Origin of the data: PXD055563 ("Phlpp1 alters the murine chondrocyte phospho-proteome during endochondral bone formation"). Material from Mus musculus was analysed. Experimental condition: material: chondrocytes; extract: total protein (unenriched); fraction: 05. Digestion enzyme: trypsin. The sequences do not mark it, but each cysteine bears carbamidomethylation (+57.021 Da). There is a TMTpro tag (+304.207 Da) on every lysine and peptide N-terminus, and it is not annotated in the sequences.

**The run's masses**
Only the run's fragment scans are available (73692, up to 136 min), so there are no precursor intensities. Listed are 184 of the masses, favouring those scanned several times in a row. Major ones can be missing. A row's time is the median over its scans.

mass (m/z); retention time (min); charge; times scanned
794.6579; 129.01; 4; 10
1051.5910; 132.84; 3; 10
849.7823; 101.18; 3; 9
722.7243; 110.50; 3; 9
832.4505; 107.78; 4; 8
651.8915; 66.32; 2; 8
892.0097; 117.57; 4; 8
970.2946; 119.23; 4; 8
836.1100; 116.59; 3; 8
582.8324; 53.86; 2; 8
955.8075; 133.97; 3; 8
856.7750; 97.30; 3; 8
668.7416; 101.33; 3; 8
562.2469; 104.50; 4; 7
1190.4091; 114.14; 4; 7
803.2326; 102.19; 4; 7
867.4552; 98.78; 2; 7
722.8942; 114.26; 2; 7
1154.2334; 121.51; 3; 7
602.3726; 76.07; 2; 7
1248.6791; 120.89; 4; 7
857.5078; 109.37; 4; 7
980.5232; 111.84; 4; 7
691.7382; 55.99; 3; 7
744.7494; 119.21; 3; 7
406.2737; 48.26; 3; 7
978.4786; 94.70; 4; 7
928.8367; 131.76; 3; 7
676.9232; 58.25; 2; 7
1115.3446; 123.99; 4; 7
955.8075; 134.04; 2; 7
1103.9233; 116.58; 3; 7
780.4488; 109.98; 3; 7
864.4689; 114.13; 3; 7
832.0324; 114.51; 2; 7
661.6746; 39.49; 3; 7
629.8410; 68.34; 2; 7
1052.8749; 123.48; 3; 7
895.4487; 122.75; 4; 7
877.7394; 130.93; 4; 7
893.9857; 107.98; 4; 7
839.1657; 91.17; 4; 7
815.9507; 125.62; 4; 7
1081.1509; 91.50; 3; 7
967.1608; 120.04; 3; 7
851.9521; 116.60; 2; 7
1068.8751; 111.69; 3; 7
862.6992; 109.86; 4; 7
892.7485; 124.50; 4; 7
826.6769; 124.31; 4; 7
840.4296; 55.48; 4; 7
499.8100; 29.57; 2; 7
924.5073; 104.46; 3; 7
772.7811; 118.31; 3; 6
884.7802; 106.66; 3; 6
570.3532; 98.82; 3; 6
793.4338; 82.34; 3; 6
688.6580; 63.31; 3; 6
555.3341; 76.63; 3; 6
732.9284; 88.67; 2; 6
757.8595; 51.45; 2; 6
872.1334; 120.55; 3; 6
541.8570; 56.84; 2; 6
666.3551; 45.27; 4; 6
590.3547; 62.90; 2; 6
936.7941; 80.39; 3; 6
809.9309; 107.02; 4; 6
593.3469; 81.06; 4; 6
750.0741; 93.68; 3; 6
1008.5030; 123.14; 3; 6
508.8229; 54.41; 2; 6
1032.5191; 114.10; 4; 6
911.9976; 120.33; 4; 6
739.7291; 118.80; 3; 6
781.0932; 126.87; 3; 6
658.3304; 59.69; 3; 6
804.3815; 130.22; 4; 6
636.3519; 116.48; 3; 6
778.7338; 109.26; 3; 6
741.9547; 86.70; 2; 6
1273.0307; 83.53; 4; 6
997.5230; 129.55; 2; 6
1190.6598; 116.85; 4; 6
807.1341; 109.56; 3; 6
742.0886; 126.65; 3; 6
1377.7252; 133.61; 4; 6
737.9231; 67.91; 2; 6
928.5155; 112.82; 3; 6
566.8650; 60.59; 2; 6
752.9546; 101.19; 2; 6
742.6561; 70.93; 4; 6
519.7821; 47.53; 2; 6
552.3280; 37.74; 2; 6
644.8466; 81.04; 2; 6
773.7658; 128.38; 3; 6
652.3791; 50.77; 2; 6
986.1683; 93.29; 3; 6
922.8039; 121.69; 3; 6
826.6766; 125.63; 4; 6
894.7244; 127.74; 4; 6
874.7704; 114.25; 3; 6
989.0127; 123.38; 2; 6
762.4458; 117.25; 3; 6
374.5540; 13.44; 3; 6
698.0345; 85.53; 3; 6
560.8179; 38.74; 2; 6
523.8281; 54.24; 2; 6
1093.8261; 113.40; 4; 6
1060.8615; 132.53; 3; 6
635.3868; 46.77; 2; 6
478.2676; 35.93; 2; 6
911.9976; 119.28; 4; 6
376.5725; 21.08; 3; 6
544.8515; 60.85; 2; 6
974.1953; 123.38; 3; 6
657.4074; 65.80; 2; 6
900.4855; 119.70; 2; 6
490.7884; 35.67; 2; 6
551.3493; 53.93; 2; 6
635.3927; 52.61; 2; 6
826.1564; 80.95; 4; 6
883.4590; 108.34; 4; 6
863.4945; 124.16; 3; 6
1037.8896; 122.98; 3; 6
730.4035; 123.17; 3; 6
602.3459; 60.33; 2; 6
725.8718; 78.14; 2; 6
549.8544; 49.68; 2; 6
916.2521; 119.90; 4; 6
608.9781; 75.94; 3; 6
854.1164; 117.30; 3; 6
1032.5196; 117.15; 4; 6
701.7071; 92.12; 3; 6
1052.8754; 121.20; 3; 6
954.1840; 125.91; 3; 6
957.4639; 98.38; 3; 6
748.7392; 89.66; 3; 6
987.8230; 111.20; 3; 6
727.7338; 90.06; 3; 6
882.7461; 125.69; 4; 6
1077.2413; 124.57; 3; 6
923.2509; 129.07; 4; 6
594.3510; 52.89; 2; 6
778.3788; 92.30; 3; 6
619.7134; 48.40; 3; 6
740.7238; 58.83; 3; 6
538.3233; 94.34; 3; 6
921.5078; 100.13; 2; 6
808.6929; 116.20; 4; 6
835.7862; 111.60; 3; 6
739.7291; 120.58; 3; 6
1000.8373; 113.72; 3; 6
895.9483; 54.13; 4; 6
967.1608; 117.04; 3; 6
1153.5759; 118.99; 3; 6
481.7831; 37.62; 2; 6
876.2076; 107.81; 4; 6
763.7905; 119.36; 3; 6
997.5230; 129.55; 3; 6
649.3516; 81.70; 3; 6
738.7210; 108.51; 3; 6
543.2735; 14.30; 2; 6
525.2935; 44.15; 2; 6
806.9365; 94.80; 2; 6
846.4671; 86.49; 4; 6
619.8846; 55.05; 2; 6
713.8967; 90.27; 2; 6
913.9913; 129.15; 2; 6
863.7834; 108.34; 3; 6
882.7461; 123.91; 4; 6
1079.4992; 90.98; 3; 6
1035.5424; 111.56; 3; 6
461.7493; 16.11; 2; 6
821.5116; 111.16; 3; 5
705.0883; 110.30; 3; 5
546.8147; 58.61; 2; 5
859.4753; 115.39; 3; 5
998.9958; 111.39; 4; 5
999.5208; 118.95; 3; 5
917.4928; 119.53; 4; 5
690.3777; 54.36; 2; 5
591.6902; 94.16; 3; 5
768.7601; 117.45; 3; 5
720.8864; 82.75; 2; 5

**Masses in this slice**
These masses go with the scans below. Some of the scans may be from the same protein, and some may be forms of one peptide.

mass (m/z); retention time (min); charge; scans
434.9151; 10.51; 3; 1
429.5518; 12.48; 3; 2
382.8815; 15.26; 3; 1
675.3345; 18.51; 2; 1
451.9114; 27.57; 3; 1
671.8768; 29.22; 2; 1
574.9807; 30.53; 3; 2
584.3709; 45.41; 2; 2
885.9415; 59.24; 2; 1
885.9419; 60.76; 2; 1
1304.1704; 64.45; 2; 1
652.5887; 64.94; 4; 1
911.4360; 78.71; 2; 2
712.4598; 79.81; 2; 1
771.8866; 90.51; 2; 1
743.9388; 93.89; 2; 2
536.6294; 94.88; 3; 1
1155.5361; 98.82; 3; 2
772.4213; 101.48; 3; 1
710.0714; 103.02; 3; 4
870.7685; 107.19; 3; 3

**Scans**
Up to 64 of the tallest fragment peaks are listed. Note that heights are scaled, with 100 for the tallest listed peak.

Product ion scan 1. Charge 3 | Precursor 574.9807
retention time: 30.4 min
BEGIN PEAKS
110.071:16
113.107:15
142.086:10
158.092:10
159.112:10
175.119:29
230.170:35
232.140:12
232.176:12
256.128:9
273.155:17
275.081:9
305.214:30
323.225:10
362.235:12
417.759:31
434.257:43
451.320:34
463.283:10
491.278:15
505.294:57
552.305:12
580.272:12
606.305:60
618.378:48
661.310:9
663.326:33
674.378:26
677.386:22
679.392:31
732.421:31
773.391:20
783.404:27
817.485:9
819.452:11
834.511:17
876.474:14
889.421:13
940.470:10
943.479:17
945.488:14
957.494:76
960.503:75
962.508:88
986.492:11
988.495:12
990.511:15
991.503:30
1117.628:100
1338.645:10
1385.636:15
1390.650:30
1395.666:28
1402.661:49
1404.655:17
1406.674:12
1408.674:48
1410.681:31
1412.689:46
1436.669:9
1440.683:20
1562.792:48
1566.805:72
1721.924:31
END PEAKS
Peak assignments:
mz,ion
175.119,y1 +R
232.140,y2 +G
834.511,y5 +GP(ox)K
417.759,y5^2
1117.628,y8 +GPE
362.235,b1 +G
491.278,b2 +E
606.305,b3 +D
663.326,b4 +G
889.421,b6 +PE
158.092,y1-17
817.485,y5-17
463.283,a2
732.421,int. EGP(ox)K
305.214,tag ion
Peptide matches:
#1 GEDGPEGP(ox)KGR	75%
#2 something unlisted	25%

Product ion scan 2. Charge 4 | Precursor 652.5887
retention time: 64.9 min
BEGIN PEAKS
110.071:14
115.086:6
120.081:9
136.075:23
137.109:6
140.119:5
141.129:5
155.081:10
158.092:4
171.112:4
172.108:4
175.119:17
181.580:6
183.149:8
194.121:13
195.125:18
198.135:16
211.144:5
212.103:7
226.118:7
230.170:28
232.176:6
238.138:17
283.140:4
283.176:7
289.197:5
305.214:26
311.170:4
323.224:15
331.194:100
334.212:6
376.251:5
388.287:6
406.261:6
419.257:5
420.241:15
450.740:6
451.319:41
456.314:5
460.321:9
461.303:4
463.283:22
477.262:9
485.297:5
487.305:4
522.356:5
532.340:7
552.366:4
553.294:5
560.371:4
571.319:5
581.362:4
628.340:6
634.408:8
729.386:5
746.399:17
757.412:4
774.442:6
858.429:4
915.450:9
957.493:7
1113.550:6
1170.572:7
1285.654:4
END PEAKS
Peak assignments:
mz,ion
175.119,y1 +R
571.319,y5
628.340,y6 +G
729.386,y7 +T
858.429,y8 +E
915.450,y9 +G
1113.550,y11 +PT
1170.572,y12 +G
406.261,b1 +T
463.283,b2 +G
746.399,b5 +P(ox)P(ox)G
957.493,b8 +PGG
158.092,y1-17
305.214,tag ion
Peptide matches:
#1 TGP(ox)P(ox)GPGGVVGPQGPTGETGPIGER	30%
#2 TGPP(ox)GP(ox)GGVVGPQGPTGETGPIGER	5%
#3 something unlisted	65%

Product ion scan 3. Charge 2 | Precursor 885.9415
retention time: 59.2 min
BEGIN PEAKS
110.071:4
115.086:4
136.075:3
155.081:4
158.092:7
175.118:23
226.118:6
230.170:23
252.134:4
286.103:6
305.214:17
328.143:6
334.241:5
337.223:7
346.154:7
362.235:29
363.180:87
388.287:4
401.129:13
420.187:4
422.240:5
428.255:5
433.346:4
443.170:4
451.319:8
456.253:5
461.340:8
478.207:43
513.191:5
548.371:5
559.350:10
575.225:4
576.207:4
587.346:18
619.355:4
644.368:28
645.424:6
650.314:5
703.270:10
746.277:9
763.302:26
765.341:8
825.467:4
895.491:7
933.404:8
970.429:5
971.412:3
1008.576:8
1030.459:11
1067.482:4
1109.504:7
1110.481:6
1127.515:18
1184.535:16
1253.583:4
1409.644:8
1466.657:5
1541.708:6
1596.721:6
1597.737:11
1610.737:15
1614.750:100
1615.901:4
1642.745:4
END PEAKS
Peak assignments:
mz,ion
175.118,y1 +R
363.180,y3 +GM
478.207,y4 +D
763.302,y7 +P(ox)GD
933.404,y9 +GL
1030.459,y10 +P
1127.515,y11 +P
1184.535,y12 +G
1409.644,y14 +PQ
362.235,b1 +G
587.346,b3 +PQ
644.368,b4 +G
895.491,b7 +PPG
1008.576,b8 +L
158.092,y1-17
346.154,y3-17
575.225,y5-18
576.207,y5-17
746.277,y7-17
1109.504,y11-18
1110.481,y11-17
334.241,a1
559.350,a3
155.081,int. GP
226.118,int. PQ
252.134,int. GPP
286.103,int. P(ox)GD
401.129,int. P(ox)GDD
305.214,tag ion
Peptide matches:
#1 GPQGPPGLP(ox)GDDGMR	99%

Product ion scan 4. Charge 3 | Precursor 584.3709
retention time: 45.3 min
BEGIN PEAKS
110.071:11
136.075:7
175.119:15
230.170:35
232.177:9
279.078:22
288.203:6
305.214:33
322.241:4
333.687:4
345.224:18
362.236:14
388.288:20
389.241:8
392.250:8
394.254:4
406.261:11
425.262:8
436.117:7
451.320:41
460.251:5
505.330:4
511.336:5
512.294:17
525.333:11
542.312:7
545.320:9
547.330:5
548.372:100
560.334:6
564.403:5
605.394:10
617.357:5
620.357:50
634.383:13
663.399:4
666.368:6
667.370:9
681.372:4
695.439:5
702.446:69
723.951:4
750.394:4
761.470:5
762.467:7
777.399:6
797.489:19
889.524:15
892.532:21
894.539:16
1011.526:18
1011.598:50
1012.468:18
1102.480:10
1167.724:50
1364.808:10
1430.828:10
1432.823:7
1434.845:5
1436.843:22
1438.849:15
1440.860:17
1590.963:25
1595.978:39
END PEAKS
Peak assignments:
mz,ion
451.320,y1 +K
548.372,y2 +P
605.394,y3 +G
702.446,y4 +P
695.439,y8^2
362.236,b1 +G
560.334,b3 +PT
617.357,b4 +G
525.333,b5^2 +K
305.214,tag ion
Peptide matches:
#1 GPTGKPGPK	99%

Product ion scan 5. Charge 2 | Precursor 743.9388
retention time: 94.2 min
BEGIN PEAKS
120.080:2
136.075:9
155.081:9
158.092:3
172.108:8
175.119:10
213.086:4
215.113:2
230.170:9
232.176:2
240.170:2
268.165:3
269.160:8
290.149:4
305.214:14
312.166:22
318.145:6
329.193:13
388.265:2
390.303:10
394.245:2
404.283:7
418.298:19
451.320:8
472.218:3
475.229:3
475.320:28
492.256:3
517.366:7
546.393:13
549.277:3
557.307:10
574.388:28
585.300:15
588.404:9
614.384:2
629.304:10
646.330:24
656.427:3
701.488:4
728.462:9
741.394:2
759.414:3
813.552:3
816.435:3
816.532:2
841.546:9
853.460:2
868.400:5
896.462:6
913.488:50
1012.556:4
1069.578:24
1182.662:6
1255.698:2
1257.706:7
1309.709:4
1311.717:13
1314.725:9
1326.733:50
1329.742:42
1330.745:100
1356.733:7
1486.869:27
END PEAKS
Peak assignments:
mz,ion
175.119,y1 +R
329.193,y3 +PG
492.256,y4 +Y
549.277,y5 +G
646.330,y6 +P
759.414,y7 +L
816.435,y8 +G
913.488,y9 +P
1012.556,y10 +V
1069.578,y11 +G
418.298,b1 +L
475.320,b2 +G
574.388,b3 +V
728.462,b5 +PG
841.546,b6 +L
158.092,y1-17
215.113,y2-17
312.166,y3-17
475.229,y4-17
629.304,y6-17
896.462,y9-17
390.303,a1
546.393,a3
813.552,a6
1486.869,parent
155.081,int. PG
268.165,int. PGL
318.145,int. PGY
472.218,int. PGYPG
585.300,int. PGLPGY
136.075,imm Y
305.214,tag ion
Peptide matches:
#1 LGVPGLPGYPGR	99%

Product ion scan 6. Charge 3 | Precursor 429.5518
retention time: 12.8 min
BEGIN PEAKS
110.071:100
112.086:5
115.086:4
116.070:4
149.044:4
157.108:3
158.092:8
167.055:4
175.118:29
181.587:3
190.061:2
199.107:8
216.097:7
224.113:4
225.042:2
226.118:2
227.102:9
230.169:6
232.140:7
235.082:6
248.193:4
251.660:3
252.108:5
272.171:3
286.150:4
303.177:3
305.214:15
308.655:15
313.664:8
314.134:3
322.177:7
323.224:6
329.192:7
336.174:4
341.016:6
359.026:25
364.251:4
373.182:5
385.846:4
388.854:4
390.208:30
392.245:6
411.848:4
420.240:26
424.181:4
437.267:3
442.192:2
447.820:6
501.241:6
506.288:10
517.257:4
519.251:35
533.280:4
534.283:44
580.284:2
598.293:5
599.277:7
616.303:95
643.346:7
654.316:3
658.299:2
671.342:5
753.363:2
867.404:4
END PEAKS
Peak assignments:
mz,ion
175.118,y1 +R
303.177,y2 +Q
390.208,y3 +S
519.251,y4 +E
616.303,y5 +P
308.655,y5^2
753.363,y6 +H
867.404,y7 +N
420.240,b1 +N(deam)
534.283,b2 +N
671.342,b3 +H
336.174,b3^2
157.108,y1-18
158.092,y1-17
286.150,y2-17
373.182,y3-17
501.241,y4-18
598.293,y5-18
599.277,y5-17
517.257,b2-17
654.316,b3-17
392.245,a1
506.288,a2
643.346,a3
199.107,int. PE-28
216.097,int. SQ
224.113,int. NH-28
227.102,int. PE
252.108,int. NH
314.134,int. PES
442.192,int. PESQ
110.071,imm H
112.086,imm R-17
305.214,tag ion
Peptide matches:
#1 N(deam)NHPESQR	99%

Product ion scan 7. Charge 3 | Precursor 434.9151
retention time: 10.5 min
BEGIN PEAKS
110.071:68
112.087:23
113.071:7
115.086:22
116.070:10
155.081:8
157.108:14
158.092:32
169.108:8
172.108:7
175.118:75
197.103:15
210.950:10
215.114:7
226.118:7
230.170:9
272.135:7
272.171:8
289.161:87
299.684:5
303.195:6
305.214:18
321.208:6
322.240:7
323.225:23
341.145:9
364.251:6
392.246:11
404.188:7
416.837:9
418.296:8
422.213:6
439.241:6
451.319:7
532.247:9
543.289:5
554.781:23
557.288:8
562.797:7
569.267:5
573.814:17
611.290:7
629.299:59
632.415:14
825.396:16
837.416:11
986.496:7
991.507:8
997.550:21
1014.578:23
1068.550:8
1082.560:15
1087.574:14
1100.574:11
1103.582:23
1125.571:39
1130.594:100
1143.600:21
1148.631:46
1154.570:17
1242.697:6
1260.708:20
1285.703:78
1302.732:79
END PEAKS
Peak assignments:
mz,ion
175.118,y1 +R
289.161,y3 +GG
404.188,y4 +D
532.247,y6 +GA
629.299,y7 +P
1014.578,b7
157.108,y1-18
158.092,y1-17
215.114,y2-17
272.135,y3-17
611.290,y7-18
825.396,y9-17
997.550,b7-17
1302.732,parent
226.118,int. PGA
341.145,int. PGAD
112.087,imm R-17
305.214,tag ion
Peptide matches:
#1 RGRPGADGGR	90%

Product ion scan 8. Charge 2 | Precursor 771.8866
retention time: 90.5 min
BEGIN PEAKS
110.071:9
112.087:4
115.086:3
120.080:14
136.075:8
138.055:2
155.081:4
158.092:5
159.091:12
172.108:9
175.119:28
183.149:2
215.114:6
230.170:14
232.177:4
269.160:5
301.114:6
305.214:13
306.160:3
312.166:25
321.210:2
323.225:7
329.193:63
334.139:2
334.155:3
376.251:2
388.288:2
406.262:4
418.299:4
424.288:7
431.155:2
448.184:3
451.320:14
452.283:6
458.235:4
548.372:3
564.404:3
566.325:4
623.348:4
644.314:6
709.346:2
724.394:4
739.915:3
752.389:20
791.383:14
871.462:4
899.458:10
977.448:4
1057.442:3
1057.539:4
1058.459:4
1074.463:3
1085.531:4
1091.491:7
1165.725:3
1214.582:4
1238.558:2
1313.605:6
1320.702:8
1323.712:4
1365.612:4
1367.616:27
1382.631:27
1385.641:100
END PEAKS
Peak assignments:
mz,ion
175.119,y1 +R
329.193,y3 +PG
458.235,y4 +E
644.314,y5 +W
791.383,y6 +F
977.448,y8 +GE
1091.491,y9 +N
452.283,b1 +F
566.325,b2 +N
623.348,b3 +G
752.389,b4 +E
899.458,b5 +F
1085.531,b6 +W
1214.582,b7 +E
158.092,y1-17
215.114,y2-17
312.166,y3-17
1074.463,y9-17
424.288,a1
724.394,a4
871.462,a5
1057.539,a6
155.081,int. PG
301.114,int. NGE
306.160,int. FW-28
334.139,int. GEF
334.155,int. FW
448.184,int. NGEF
112.087,imm R-17
120.080,imm F
159.091,imm W
305.214,tag ion
Peptide matches:
#1 FNGEFWEPGR	99%

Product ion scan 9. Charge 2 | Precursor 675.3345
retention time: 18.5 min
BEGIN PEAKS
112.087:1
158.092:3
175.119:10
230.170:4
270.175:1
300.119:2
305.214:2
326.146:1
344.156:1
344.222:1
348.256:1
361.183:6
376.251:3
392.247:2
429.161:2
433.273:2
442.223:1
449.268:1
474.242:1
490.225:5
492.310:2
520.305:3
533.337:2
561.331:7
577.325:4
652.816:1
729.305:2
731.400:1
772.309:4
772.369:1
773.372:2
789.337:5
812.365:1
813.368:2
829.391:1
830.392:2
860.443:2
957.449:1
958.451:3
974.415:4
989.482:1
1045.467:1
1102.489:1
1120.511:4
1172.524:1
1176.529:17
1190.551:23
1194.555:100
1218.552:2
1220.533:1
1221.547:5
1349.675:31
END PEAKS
Peak assignments:
mz,ion
175.119,y1 +R
361.183,y3 +GE
490.225,y4 +E
789.337,y7 +P(ox)GE
974.415,y9 +GQ
376.251,b1 +A
433.273,b2 +G
561.331,b3 +Q
731.400,b5 +P(ox)G
860.443,b6 +E
989.482,b7 +E
158.092,y1-17
344.156,y3-17
772.309,y7-17
348.256,a1
533.337,a3
112.087,imm R-17
305.214,tag ion
Peptide matches:
#1 AGQP(ox)GEEGER	75%
#2 something unlisted	25%

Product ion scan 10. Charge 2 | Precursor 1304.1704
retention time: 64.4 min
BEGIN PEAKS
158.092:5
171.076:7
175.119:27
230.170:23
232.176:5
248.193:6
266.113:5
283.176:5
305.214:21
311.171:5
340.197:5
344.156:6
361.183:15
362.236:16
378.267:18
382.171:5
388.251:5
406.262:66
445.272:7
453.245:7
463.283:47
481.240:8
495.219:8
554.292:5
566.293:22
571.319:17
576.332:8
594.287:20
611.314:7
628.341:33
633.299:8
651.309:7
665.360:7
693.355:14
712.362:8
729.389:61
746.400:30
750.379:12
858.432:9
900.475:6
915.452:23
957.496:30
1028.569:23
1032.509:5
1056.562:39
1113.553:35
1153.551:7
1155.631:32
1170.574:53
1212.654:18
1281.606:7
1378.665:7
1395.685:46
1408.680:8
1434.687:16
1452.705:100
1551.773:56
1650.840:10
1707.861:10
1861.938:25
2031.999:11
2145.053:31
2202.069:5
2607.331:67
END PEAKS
Peak assignments:
mz,ion
175.119,y1 +R
361.183,y3 +GE
571.319,y5 +PI
628.341,y6 +G
729.389,y7 +T
858.432,y8 +E
915.452,y9 +G
1113.553,y11 +PT
1170.574,y12 +G
1395.685,y14 +PQ
1452.705,y15 +G
1551.773,y16 +V
1650.840,y17 +V
1707.861,y18 +G
1861.938,y20 +PG
2031.999,y22 +P(ox)G
2145.053,y23 +P(ox)
2202.069,y24 +G
406.262,b1 +T
463.283,b2 +G
576.332,b3 +P(ox)
746.400,b5 +P(ox)G
900.475,b7 +PG
957.496,b8 +G
1056.562,b9 +V
1155.631,b10 +V
1212.654,b11 +G
158.092,y1-17
344.156,y3-17
554.292,y5-17
611.314,y6-17
712.362,y7-17
1153.551,y12-17
1281.606,y13-17
1378.665,y14-17
1434.687,y15-18
445.272,b2-18
378.267,a1
1028.569,a9
2607.331,parent
171.076,int. GP(ox)
311.171,int. PGGV
382.171,int. P(ox)GPGG
481.240,int. PQGPT
495.219,int. P(ox)P(ox)GPGG
305.214,tag ion
Peptide matches:
#1 TGP(ox)P(ox)GPGGVVGPQGPTGETGPIGER	75%
#2 something unlisted	25%

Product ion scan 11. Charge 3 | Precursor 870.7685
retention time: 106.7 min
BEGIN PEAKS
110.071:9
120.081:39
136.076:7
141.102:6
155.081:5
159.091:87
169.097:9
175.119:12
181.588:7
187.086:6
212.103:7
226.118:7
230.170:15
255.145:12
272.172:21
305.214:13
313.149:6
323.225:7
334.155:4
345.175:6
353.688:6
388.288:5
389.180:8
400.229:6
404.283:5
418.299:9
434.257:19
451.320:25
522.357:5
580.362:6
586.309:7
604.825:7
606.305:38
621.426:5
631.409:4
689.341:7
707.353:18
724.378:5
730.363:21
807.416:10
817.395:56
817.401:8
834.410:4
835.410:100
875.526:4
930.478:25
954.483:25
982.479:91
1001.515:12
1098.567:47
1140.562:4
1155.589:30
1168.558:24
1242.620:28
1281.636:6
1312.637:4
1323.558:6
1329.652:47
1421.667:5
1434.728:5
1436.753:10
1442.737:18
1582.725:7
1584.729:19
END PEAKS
Peak assignments:
mz,ion
175.119,y1 +R
272.172,y2 +P
400.229,y3 +Q
586.309,y4 +W
730.363,y6 +GS
817.395,y7 +S
930.478,y8 +L
1001.515,y9 +A
1098.567,y10 +P
1155.589,y11 +G
1242.620,y12 +S
1329.652,y13 +S
1442.737,y14 +L
434.257,b1 +E
606.305,b3 +GD
707.353,b4 +T
835.410,b5 +Q
982.479,b6 +F
1168.558,b7 +W
1281.636,b8 +L
255.145,y2-17
1312.637,y13-17
689.341,b4-18
817.401,b5-18
807.416,a5
954.483,a6
1140.562,a7
141.102,int. PA-28
155.081,int. GP
169.097,int. PA
226.118,int. QP
313.149,int. SGPA
334.155,int. FW
345.175,int. LSSG
120.081,imm F
159.091,imm W
305.214,tag ion
Peptide matches:
#1 EGDTQFWLSSGPALSGSWQPR	99%

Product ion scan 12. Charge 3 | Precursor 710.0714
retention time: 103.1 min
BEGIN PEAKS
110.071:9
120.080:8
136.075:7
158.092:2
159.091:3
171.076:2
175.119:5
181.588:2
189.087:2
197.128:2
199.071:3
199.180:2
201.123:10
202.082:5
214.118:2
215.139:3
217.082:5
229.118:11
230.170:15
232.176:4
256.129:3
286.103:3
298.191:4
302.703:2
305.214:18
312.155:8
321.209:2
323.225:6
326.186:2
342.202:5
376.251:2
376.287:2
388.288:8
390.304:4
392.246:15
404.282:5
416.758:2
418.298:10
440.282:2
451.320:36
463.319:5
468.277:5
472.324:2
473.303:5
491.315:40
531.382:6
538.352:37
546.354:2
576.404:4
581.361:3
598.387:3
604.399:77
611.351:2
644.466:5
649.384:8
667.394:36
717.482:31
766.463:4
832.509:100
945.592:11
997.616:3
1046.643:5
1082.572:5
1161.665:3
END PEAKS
Peak assignments:
mz,ion
451.320,y1 +K
538.352,y2 +S
667.394,y3 +E
766.463,y4 +V
1082.572,y7 +DSN
392.246,b1 +S
491.315,b2 +V
604.399,b3 +L
717.482,b4 +L
832.509,b5 +D
945.592,b6 +L
1046.643,b7 +T
1161.665,b8 +D
649.384,y3-18
473.303,b2-18
463.319,a2
576.404,a3
189.087,int. TD-28
197.128,int. LT-18
199.071,int. TD-18
201.123,int. LD-28
202.082,int. SN
214.118,int. NV
215.139,int. LT
217.082,int. TD
229.118,int. LD
342.202,int. LLD
305.214,tag ion
Peptide matches:
#1 SVLLDLTDSNVESK	99%

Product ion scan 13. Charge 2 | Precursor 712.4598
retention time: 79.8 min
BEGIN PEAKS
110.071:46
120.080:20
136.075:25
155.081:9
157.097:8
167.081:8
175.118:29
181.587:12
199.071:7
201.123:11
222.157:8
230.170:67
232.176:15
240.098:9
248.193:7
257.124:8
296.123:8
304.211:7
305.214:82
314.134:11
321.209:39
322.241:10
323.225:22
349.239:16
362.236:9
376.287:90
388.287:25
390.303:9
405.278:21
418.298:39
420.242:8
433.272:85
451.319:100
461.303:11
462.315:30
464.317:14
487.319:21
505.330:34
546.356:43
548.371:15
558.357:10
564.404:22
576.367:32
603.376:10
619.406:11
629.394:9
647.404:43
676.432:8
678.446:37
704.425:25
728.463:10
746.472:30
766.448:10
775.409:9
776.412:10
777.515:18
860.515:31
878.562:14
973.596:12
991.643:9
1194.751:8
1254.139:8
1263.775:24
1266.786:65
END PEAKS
Peak assignments:
mz,ion
451.319,y1 +K
564.404,y2 +L
678.446,y3 +N
777.515,y4 +V
878.562,y5 +T
991.643,y6 +L
433.272,b1 +Q
546.356,b2 +L
647.404,b3 +T
746.472,b4 +V
860.515,b5 +N
973.596,b6 +L
487.319,y6-18^2
629.394,b3-18
728.463,b4-18
405.278,a1
619.406,a3
305.214,tag ion
Peptide matches:
#1 QLTVNLK	99%

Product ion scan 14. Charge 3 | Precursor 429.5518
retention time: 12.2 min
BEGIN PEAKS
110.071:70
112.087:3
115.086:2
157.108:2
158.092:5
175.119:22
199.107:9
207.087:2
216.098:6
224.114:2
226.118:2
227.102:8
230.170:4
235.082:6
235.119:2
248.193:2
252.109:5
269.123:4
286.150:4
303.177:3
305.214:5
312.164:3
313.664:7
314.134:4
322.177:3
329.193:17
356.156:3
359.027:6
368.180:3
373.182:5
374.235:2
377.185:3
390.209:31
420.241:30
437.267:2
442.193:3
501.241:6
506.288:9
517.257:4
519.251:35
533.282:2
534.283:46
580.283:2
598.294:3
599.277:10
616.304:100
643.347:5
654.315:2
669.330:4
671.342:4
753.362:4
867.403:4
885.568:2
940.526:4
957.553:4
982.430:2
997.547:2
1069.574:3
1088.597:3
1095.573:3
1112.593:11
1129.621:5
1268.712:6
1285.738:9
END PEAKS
The same precursor as scan 6. The peaks in common include that scan's b3, y1, y2, y3, y4, y5, y6 and y7.
Peak assignments:
mz,ion
175.119,y1 +R
303.177,y2 +Q
390.209,y3 +S
519.251,y4 +E
616.304,y5 +P
753.362,y6 +H
377.185,y6^2
867.403,y7 +N
420.241,b1 +N(deam)
534.283,b2 +N
671.342,b3 +H
157.108,y1-18
158.092,y1-17
286.150,y2-17
373.182,y3-17
501.241,y4-18
598.294,y5-18
599.277,y5-17
368.180,y6-18^2
517.257,b2-17
654.315,b3-17
506.288,a2
643.347,a3
199.107,int. PE-28
216.098,int. SQ
224.114,int. NH-28
227.102,int. PE
235.119,int. HP
252.109,int. NH
314.134,int. PES
442.193,int. PESQ
110.071,imm H
112.087,imm R-17
305.214,tag ion
Peptide matches:
#1 N(deam)NHPESQR	99%

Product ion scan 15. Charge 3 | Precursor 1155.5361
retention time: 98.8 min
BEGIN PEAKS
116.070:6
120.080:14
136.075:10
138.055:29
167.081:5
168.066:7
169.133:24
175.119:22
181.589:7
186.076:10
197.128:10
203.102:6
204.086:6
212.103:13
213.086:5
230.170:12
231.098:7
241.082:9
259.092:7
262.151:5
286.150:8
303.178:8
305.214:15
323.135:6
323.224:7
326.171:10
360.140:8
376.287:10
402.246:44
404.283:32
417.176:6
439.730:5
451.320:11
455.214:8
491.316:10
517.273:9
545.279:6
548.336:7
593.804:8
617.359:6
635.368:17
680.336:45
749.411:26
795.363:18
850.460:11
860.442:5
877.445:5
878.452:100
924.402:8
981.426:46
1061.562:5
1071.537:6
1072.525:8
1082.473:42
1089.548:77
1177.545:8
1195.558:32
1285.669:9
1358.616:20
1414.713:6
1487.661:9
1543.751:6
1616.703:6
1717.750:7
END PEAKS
Peak assignments:
mz,ion
175.119,y1 +R
303.178,y2 +Q
402.246,y3 +V
517.273,y4 +D
680.336,y5 +Y
795.363,y6 +D
924.402,y7 +E
981.426,y8 +G
1082.473,y9 +T
1195.558,y10 +L
1358.616,y11 +Y
1487.661,y12 +E
1616.703,y13 +E
1717.750,y14 +T
404.283,b1 +V
491.316,b2 +S
548.336,b3 +G
635.368,b4 +S
749.411,b5 +N
878.452,b6 +E
1089.548,b8 +PN
1285.669,b10 +PV
1414.713,b11 +E
1543.751,b12 +E
286.150,y2-17
1177.545,y10-18
617.359,b4-18
860.442,b6-18
1071.537,b8-18
1072.525,b8-17
376.287,a1
850.460,a6
169.133,int. PV-28
197.128,int. PV
203.102,int. TE-28
212.103,int. PN
213.086,int. TE-18
231.098,int. TE
241.082,int. EE-18
259.092,int. EE
326.171,int. PVE
360.140,int. TEE
455.214,int. PVEE
120.080,imm F
136.075,imm Y
305.214,tag ion
Peptide matches:
#1 VSGSNEPNPVEEGFTEEYLTGEDYDVQR	99%

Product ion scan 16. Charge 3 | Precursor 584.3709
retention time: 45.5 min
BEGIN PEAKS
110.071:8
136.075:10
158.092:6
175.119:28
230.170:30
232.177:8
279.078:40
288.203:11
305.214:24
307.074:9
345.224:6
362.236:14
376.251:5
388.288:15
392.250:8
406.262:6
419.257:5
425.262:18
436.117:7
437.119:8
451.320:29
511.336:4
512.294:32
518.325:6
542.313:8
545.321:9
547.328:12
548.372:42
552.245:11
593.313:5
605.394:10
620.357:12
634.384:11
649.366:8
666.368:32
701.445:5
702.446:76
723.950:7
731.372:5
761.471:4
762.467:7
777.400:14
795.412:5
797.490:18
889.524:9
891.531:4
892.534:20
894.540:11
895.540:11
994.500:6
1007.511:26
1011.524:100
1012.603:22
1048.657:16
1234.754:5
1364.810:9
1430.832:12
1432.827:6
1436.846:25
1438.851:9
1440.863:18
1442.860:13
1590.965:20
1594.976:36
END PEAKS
The same precursor as scan 4 and at about the same time. Recurring here: scan 4's b1, y1, y2, y3 and y4.
Peak assignments:
mz,ion
451.320,y1 +K
548.372,y2 +P
605.394,y3 +G
702.446,y4 +P
362.236,b1 +G
305.214,tag ion
Peptide matches:
#1 GPTGKPGPK	99%

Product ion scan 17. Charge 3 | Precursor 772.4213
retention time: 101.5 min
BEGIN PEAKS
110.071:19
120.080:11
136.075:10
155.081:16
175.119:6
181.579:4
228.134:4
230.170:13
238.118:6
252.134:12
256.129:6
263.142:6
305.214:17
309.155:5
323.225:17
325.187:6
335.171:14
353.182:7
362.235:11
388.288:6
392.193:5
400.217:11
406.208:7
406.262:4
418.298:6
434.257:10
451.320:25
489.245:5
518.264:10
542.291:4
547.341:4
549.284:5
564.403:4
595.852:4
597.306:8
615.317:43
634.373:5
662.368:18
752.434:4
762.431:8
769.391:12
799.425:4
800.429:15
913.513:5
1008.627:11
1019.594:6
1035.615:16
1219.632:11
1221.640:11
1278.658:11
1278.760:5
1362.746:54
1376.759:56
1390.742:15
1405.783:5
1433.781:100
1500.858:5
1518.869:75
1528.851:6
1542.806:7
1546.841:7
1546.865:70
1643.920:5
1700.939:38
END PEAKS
Peak assignments:
mz,ion
263.142,y2 +ML
518.264,y5 +PGT
615.317,y6 +P
769.391,y8 +PG
362.235,b1 +G
595.852,b10^2
1376.759,b12 +AD
1433.781,b13 +G
1546.865,b14 +L
1643.920,b15 +P
1700.939,b16 +G
597.306,y6-18
752.434,b5-17
1019.594,b8-17
1528.851,b14-18
1405.783,a13
1518.869,a14
155.081,int. PG
238.118,int. PGT-18
252.134,int. PPG
256.129,int. PGT
309.155,int. GPPG
325.187,int. GLPG
353.182,int. PPGT
406.208,int. PGPPG
305.214,tag ion
Peptide matches:
#1 GPPGRPGLPGADGLPGPPGTML	90%

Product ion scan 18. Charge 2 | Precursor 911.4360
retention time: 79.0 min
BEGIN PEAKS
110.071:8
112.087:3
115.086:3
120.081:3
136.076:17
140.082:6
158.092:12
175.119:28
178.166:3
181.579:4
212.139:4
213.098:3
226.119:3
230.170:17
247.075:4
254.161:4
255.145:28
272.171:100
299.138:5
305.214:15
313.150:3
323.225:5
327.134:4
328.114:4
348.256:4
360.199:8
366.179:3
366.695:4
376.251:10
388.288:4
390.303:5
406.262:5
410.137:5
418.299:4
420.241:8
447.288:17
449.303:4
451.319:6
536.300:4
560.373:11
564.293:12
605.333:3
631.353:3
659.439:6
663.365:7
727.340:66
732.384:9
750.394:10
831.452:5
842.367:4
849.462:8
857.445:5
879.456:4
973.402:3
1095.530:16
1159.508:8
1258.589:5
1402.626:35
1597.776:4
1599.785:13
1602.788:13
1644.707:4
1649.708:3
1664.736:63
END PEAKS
Peak assignments:
mz,ion
175.119,y1 +R
272.171,y2 +P
727.340,y5 +YYE
842.367,y6 +D
973.402,y7 +M
1159.508,y9 +SV
1402.626,y12 +GSV
420.241,b1 +D
564.293,b3 +GS
663.365,b4 +V
750.394,b5 +S
849.462,b6 +V
1095.530,b8 +MD
1258.589,b9 +Y
158.092,y1-17
254.161,y2-18
255.145,y2-17
732.384,b5-18
831.452,b6-18
536.300,a3
247.075,int. MD
299.138,int. YY-28
327.134,int. YY
410.137,int. MDY
112.087,imm R-17
136.076,imm Y
305.214,tag ion
Peptide matches:
#1 DGSVSVMDYYEPR	99%

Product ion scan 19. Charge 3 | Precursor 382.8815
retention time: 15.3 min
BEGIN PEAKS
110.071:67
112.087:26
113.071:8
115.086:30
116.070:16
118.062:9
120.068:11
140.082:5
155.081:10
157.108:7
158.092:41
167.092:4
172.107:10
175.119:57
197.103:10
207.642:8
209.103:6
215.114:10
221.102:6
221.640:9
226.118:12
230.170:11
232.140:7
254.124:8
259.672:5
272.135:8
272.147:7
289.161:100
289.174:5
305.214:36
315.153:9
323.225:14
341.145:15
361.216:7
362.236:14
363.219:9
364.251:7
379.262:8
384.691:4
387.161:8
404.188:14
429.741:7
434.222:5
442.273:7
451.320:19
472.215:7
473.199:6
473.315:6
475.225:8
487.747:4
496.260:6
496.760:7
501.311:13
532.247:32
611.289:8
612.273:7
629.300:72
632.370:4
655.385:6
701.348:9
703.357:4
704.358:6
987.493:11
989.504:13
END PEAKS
Relative to scan 7, this peptide measures about 156.10 Da lighter. Shared peaks include scan 7's y1, y3, y4, y6 and y7.
Peak assignments:
mz,ion
175.119,y1 +R
232.140,y2 +G
289.161,y3 +G
404.188,y4 +D
475.225,y5 +A
532.247,y6 +G
629.300,y7 +P
315.153,y7^2
362.236,b1 +G
259.672,b2^2 +R
429.741,b6^2
157.108,y1-18
158.092,y1-17
215.114,y2-17
272.135,y3-17
387.161,y4-17
611.289,y7-18
612.273,y7-17
384.691,y8-17^2
501.311,b2-17
655.385,b4-17
363.219,b5-18^2
155.081,int. PG
226.118,int. PGA
341.145,int. PGAD
112.087,imm R-17
305.214,tag ion
Peptide matches:
#1 GRPGADGGR	99%

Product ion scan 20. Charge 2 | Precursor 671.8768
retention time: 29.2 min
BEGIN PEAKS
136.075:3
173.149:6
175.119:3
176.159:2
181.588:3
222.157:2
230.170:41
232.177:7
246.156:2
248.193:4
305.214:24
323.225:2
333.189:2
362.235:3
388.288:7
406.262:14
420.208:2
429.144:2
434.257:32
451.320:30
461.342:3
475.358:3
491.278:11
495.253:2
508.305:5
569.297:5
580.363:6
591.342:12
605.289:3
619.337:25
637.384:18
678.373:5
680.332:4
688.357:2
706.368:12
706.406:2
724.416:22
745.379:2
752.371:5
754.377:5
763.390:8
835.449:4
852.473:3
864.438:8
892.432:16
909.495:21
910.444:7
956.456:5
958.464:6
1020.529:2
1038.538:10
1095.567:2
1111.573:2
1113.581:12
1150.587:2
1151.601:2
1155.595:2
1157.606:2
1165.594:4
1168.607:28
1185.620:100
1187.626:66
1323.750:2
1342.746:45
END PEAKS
Peak assignments:
mz,ion
451.320,y1 +K
580.363,y2 +E
637.384,y3 +G
724.416,y4 +S
852.473,y5 +Q
909.495,y6 +G
434.257,b1 +E
491.278,b2 +G
619.337,b3 +Q
706.368,b4 +S
763.390,b5 +G
892.432,b6 +E
706.406,y4-18
835.449,y5-17
688.357,b4-18
745.379,b5-18
406.262,a1
591.342,a3
678.373,a4
864.438,a6
1342.746,parent
305.214,tag ion
Peptide matches:
#1 EGQSGEK	99%

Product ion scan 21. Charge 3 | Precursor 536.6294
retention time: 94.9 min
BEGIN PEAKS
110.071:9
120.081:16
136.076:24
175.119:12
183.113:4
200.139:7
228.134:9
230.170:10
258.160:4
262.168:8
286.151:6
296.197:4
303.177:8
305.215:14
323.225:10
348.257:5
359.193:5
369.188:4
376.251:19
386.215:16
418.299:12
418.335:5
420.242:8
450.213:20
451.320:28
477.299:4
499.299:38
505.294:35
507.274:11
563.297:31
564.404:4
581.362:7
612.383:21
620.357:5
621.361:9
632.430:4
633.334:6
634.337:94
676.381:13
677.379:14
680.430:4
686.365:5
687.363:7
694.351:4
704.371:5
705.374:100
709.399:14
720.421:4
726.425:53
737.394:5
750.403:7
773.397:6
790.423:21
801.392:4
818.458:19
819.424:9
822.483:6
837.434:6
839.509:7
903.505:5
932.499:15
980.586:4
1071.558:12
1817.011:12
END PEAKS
Peak assignments:
mz,ion
175.119,y1 +R
303.177,y2 +Q
450.213,y3 +M(ox)
563.297,y4 +L
676.381,y5 +L
790.423,y6 +N
903.505,y7 +L
376.251,b1 +A
505.294,b2 +E
634.337,b3 +E
705.374,b4 +A
818.458,b5 +L
932.499,b6 +N
286.151,y2-17
386.215,y3-64
499.299,y4-64
612.383,y5-64
726.425,y6-64
773.397,y6-17
839.509,y7-64
687.363,b4-18
348.257,a1
477.299,a2
677.379,a4
200.139,int. LN-28
228.134,int. LN
305.215,tag ion
Peptide matches:
#1 AEEALNLLM(ox)QR	99%

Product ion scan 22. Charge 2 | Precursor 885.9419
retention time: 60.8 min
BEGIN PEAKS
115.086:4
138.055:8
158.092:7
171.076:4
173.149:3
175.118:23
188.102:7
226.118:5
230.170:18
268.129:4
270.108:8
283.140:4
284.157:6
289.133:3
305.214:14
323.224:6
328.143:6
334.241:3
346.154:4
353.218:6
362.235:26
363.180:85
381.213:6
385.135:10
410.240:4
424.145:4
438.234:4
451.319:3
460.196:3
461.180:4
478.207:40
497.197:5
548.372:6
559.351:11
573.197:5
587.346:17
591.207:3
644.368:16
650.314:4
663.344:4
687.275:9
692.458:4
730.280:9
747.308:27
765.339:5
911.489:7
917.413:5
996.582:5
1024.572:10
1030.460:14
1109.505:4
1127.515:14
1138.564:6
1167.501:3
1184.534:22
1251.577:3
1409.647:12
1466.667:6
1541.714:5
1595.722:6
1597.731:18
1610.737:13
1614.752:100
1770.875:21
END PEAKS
The same precursor as scan 3, but 2 min later. A modification may sit on another residue here, which would move the fragments between the two sites. Shared peaks include that scan's b4, y1, y3, y4, y10, y11, y12 and y14.
Peak assignments:
mz,ion
175.118,y1 +R
363.180,y3 +GM
478.207,y4 +D
747.308,y7 +PGD
917.413,y9 +GL
1030.460,y10 +P(ox)
1127.515,y11 +P
1184.534,y12 +G
1409.647,y14 +PQ
362.235,b1 +G
587.346,b3 +PQ
644.368,b4 +G
911.489,b7 +PP(ox)G
1024.572,b8 +L
158.092,y1-17
289.133,y2-17
346.154,y3-17
460.196,y4-18
461.180,y4-17
730.280,y7-17
1109.505,y11-18
1167.501,y12-17
334.241,a1
559.351,a3
996.582,a8
1770.875,parent
171.076,int. P(ox)G
226.118,int. PQ
268.129,int. GPP(ox)
270.108,int. PGD
283.140,int. PQG
381.213,int. PP(ox)GL
385.135,int. PGDD
438.234,int. P(ox)GLPG
573.197,int. PGDDGM
305.214,tag ion
Peptide matches:
#1 GPQGPP(ox)GLPGDDGMR	99%

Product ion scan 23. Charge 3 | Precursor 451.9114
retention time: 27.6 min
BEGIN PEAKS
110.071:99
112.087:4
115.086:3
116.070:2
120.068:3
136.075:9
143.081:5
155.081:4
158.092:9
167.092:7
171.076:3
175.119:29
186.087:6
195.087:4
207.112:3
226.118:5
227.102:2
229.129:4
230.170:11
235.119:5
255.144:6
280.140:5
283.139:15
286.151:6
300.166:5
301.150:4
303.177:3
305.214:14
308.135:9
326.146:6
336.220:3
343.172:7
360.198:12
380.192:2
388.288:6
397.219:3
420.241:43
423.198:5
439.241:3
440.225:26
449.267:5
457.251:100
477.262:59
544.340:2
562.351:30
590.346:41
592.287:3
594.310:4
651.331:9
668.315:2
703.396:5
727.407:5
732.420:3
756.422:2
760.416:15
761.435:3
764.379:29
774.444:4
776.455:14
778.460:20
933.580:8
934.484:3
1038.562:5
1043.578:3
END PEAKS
Peak assignments:
mz,ion
175.119,y1 +R
303.177,y2 +Q
360.198,y3 +G
457.251,y4 +P
229.129,y4^2
594.310,y5 +H
651.331,y6 +G
764.379,y7 +P(ox)
934.484,y9 +GL
420.241,b1 +D
477.262,b2 +G
590.346,b3 +L
703.396,b4 +P(ox)
760.416,b5 +G
158.092,y1-17
286.151,y2-17
343.172,y3-17
439.241,y4-18
440.225,y4-17
449.267,a2
562.351,a3
732.420,a5
143.081,int. P(ox)G-28
155.081,int. PG
167.092,int. GH-28
171.076,int. P(ox)G
186.087,int. GQ
195.087,int. GH
235.119,int. HP
283.139,int. PGQ
308.135,int. P(ox)GH
110.071,imm H
112.087,imm R-17
305.214,tag ion
Peptide matches:
#1 DGLP(ox)GHPGQR	90%

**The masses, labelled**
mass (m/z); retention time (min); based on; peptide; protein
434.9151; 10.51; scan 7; RGRPGADGGR; Col11a1
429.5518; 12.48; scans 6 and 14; N(deam)NHPESQR; Cd109
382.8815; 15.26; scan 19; GRPGADGGR; Col11a1
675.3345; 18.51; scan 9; AGQP(ox)GEEGER (uncertain); a variant or close relative of Col11a1, if the peptide is right
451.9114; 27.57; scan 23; DGLP(ox)GHPGQR; Col11a1 (or a close relative)
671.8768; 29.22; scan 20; EGQSGEK; Col11a1 (or a close relative)
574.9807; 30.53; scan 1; GEDGPEGP(ox)KGR (uncertain); Col11a1 (or a close relative), if the peptide is right
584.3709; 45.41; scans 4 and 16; GPTGKPGPK; Col11a1
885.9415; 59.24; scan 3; GPQGPPGLP(ox)GDDGMR; Col11a1
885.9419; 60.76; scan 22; GPQGPP(ox)GLPGDDGMR; Col11a1
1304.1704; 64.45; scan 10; TGP(ox)P(ox)GPGGVVGPQGPTGETGPIGER (uncertain); Col11a1, if the peptide is right
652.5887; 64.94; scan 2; TGP(ox)P(ox)GPGGVVGPQGPTGETGPIGER (only a guess); Col11a1, if the peptide is right
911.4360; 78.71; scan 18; DGSVSVMDYYEPR; Cd109
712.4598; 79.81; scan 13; QLTVNLK; Cd109
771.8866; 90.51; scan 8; FNGEFWEPGR; Cd109
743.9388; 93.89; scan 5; LGVPGLPGYPGR; Col11a1 (or a close relative)
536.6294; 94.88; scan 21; AEEALNLLM(ox)QR; Cd109
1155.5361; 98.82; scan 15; VSGSNEPNPVEEGFTEEYLTGEDYDVQR; Col11a1
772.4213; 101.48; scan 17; GPPGRPGLPGADGLPGPPGTML; Col11a1 (or a close relative)
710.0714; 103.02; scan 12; SVLLDLTDSNVESK; Cd109
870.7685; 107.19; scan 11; EGDTQFWLSSGPALSGSWQPR; Cd109

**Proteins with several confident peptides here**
- Scans 3, 4, 5, 7, 15, 16, 17, 19, 20, 22 and 23: 9 peptides of Collagen alpha-1(XI) chain (Col11a1, Q61245). These scans cover residues 323-350, 470-491, 577-586, 617-631, 736-742, 835-846, 893-901 and 940-949 of its 1804 residues. 4 of the peptides could also come from a close relative. Scans 1, 2, 9 and 10 may belong here too.
- Scans 6, 8, 11, 12, 13, 14, 18 and 21: 7 peptides of CD109 antigen (Cd109, Q8R422). These scans cover residues 403-410, 865-878, 946-952, 1025-1034, 1106-1116, 1120-1140 and 1376-1388 of its 1442 residues.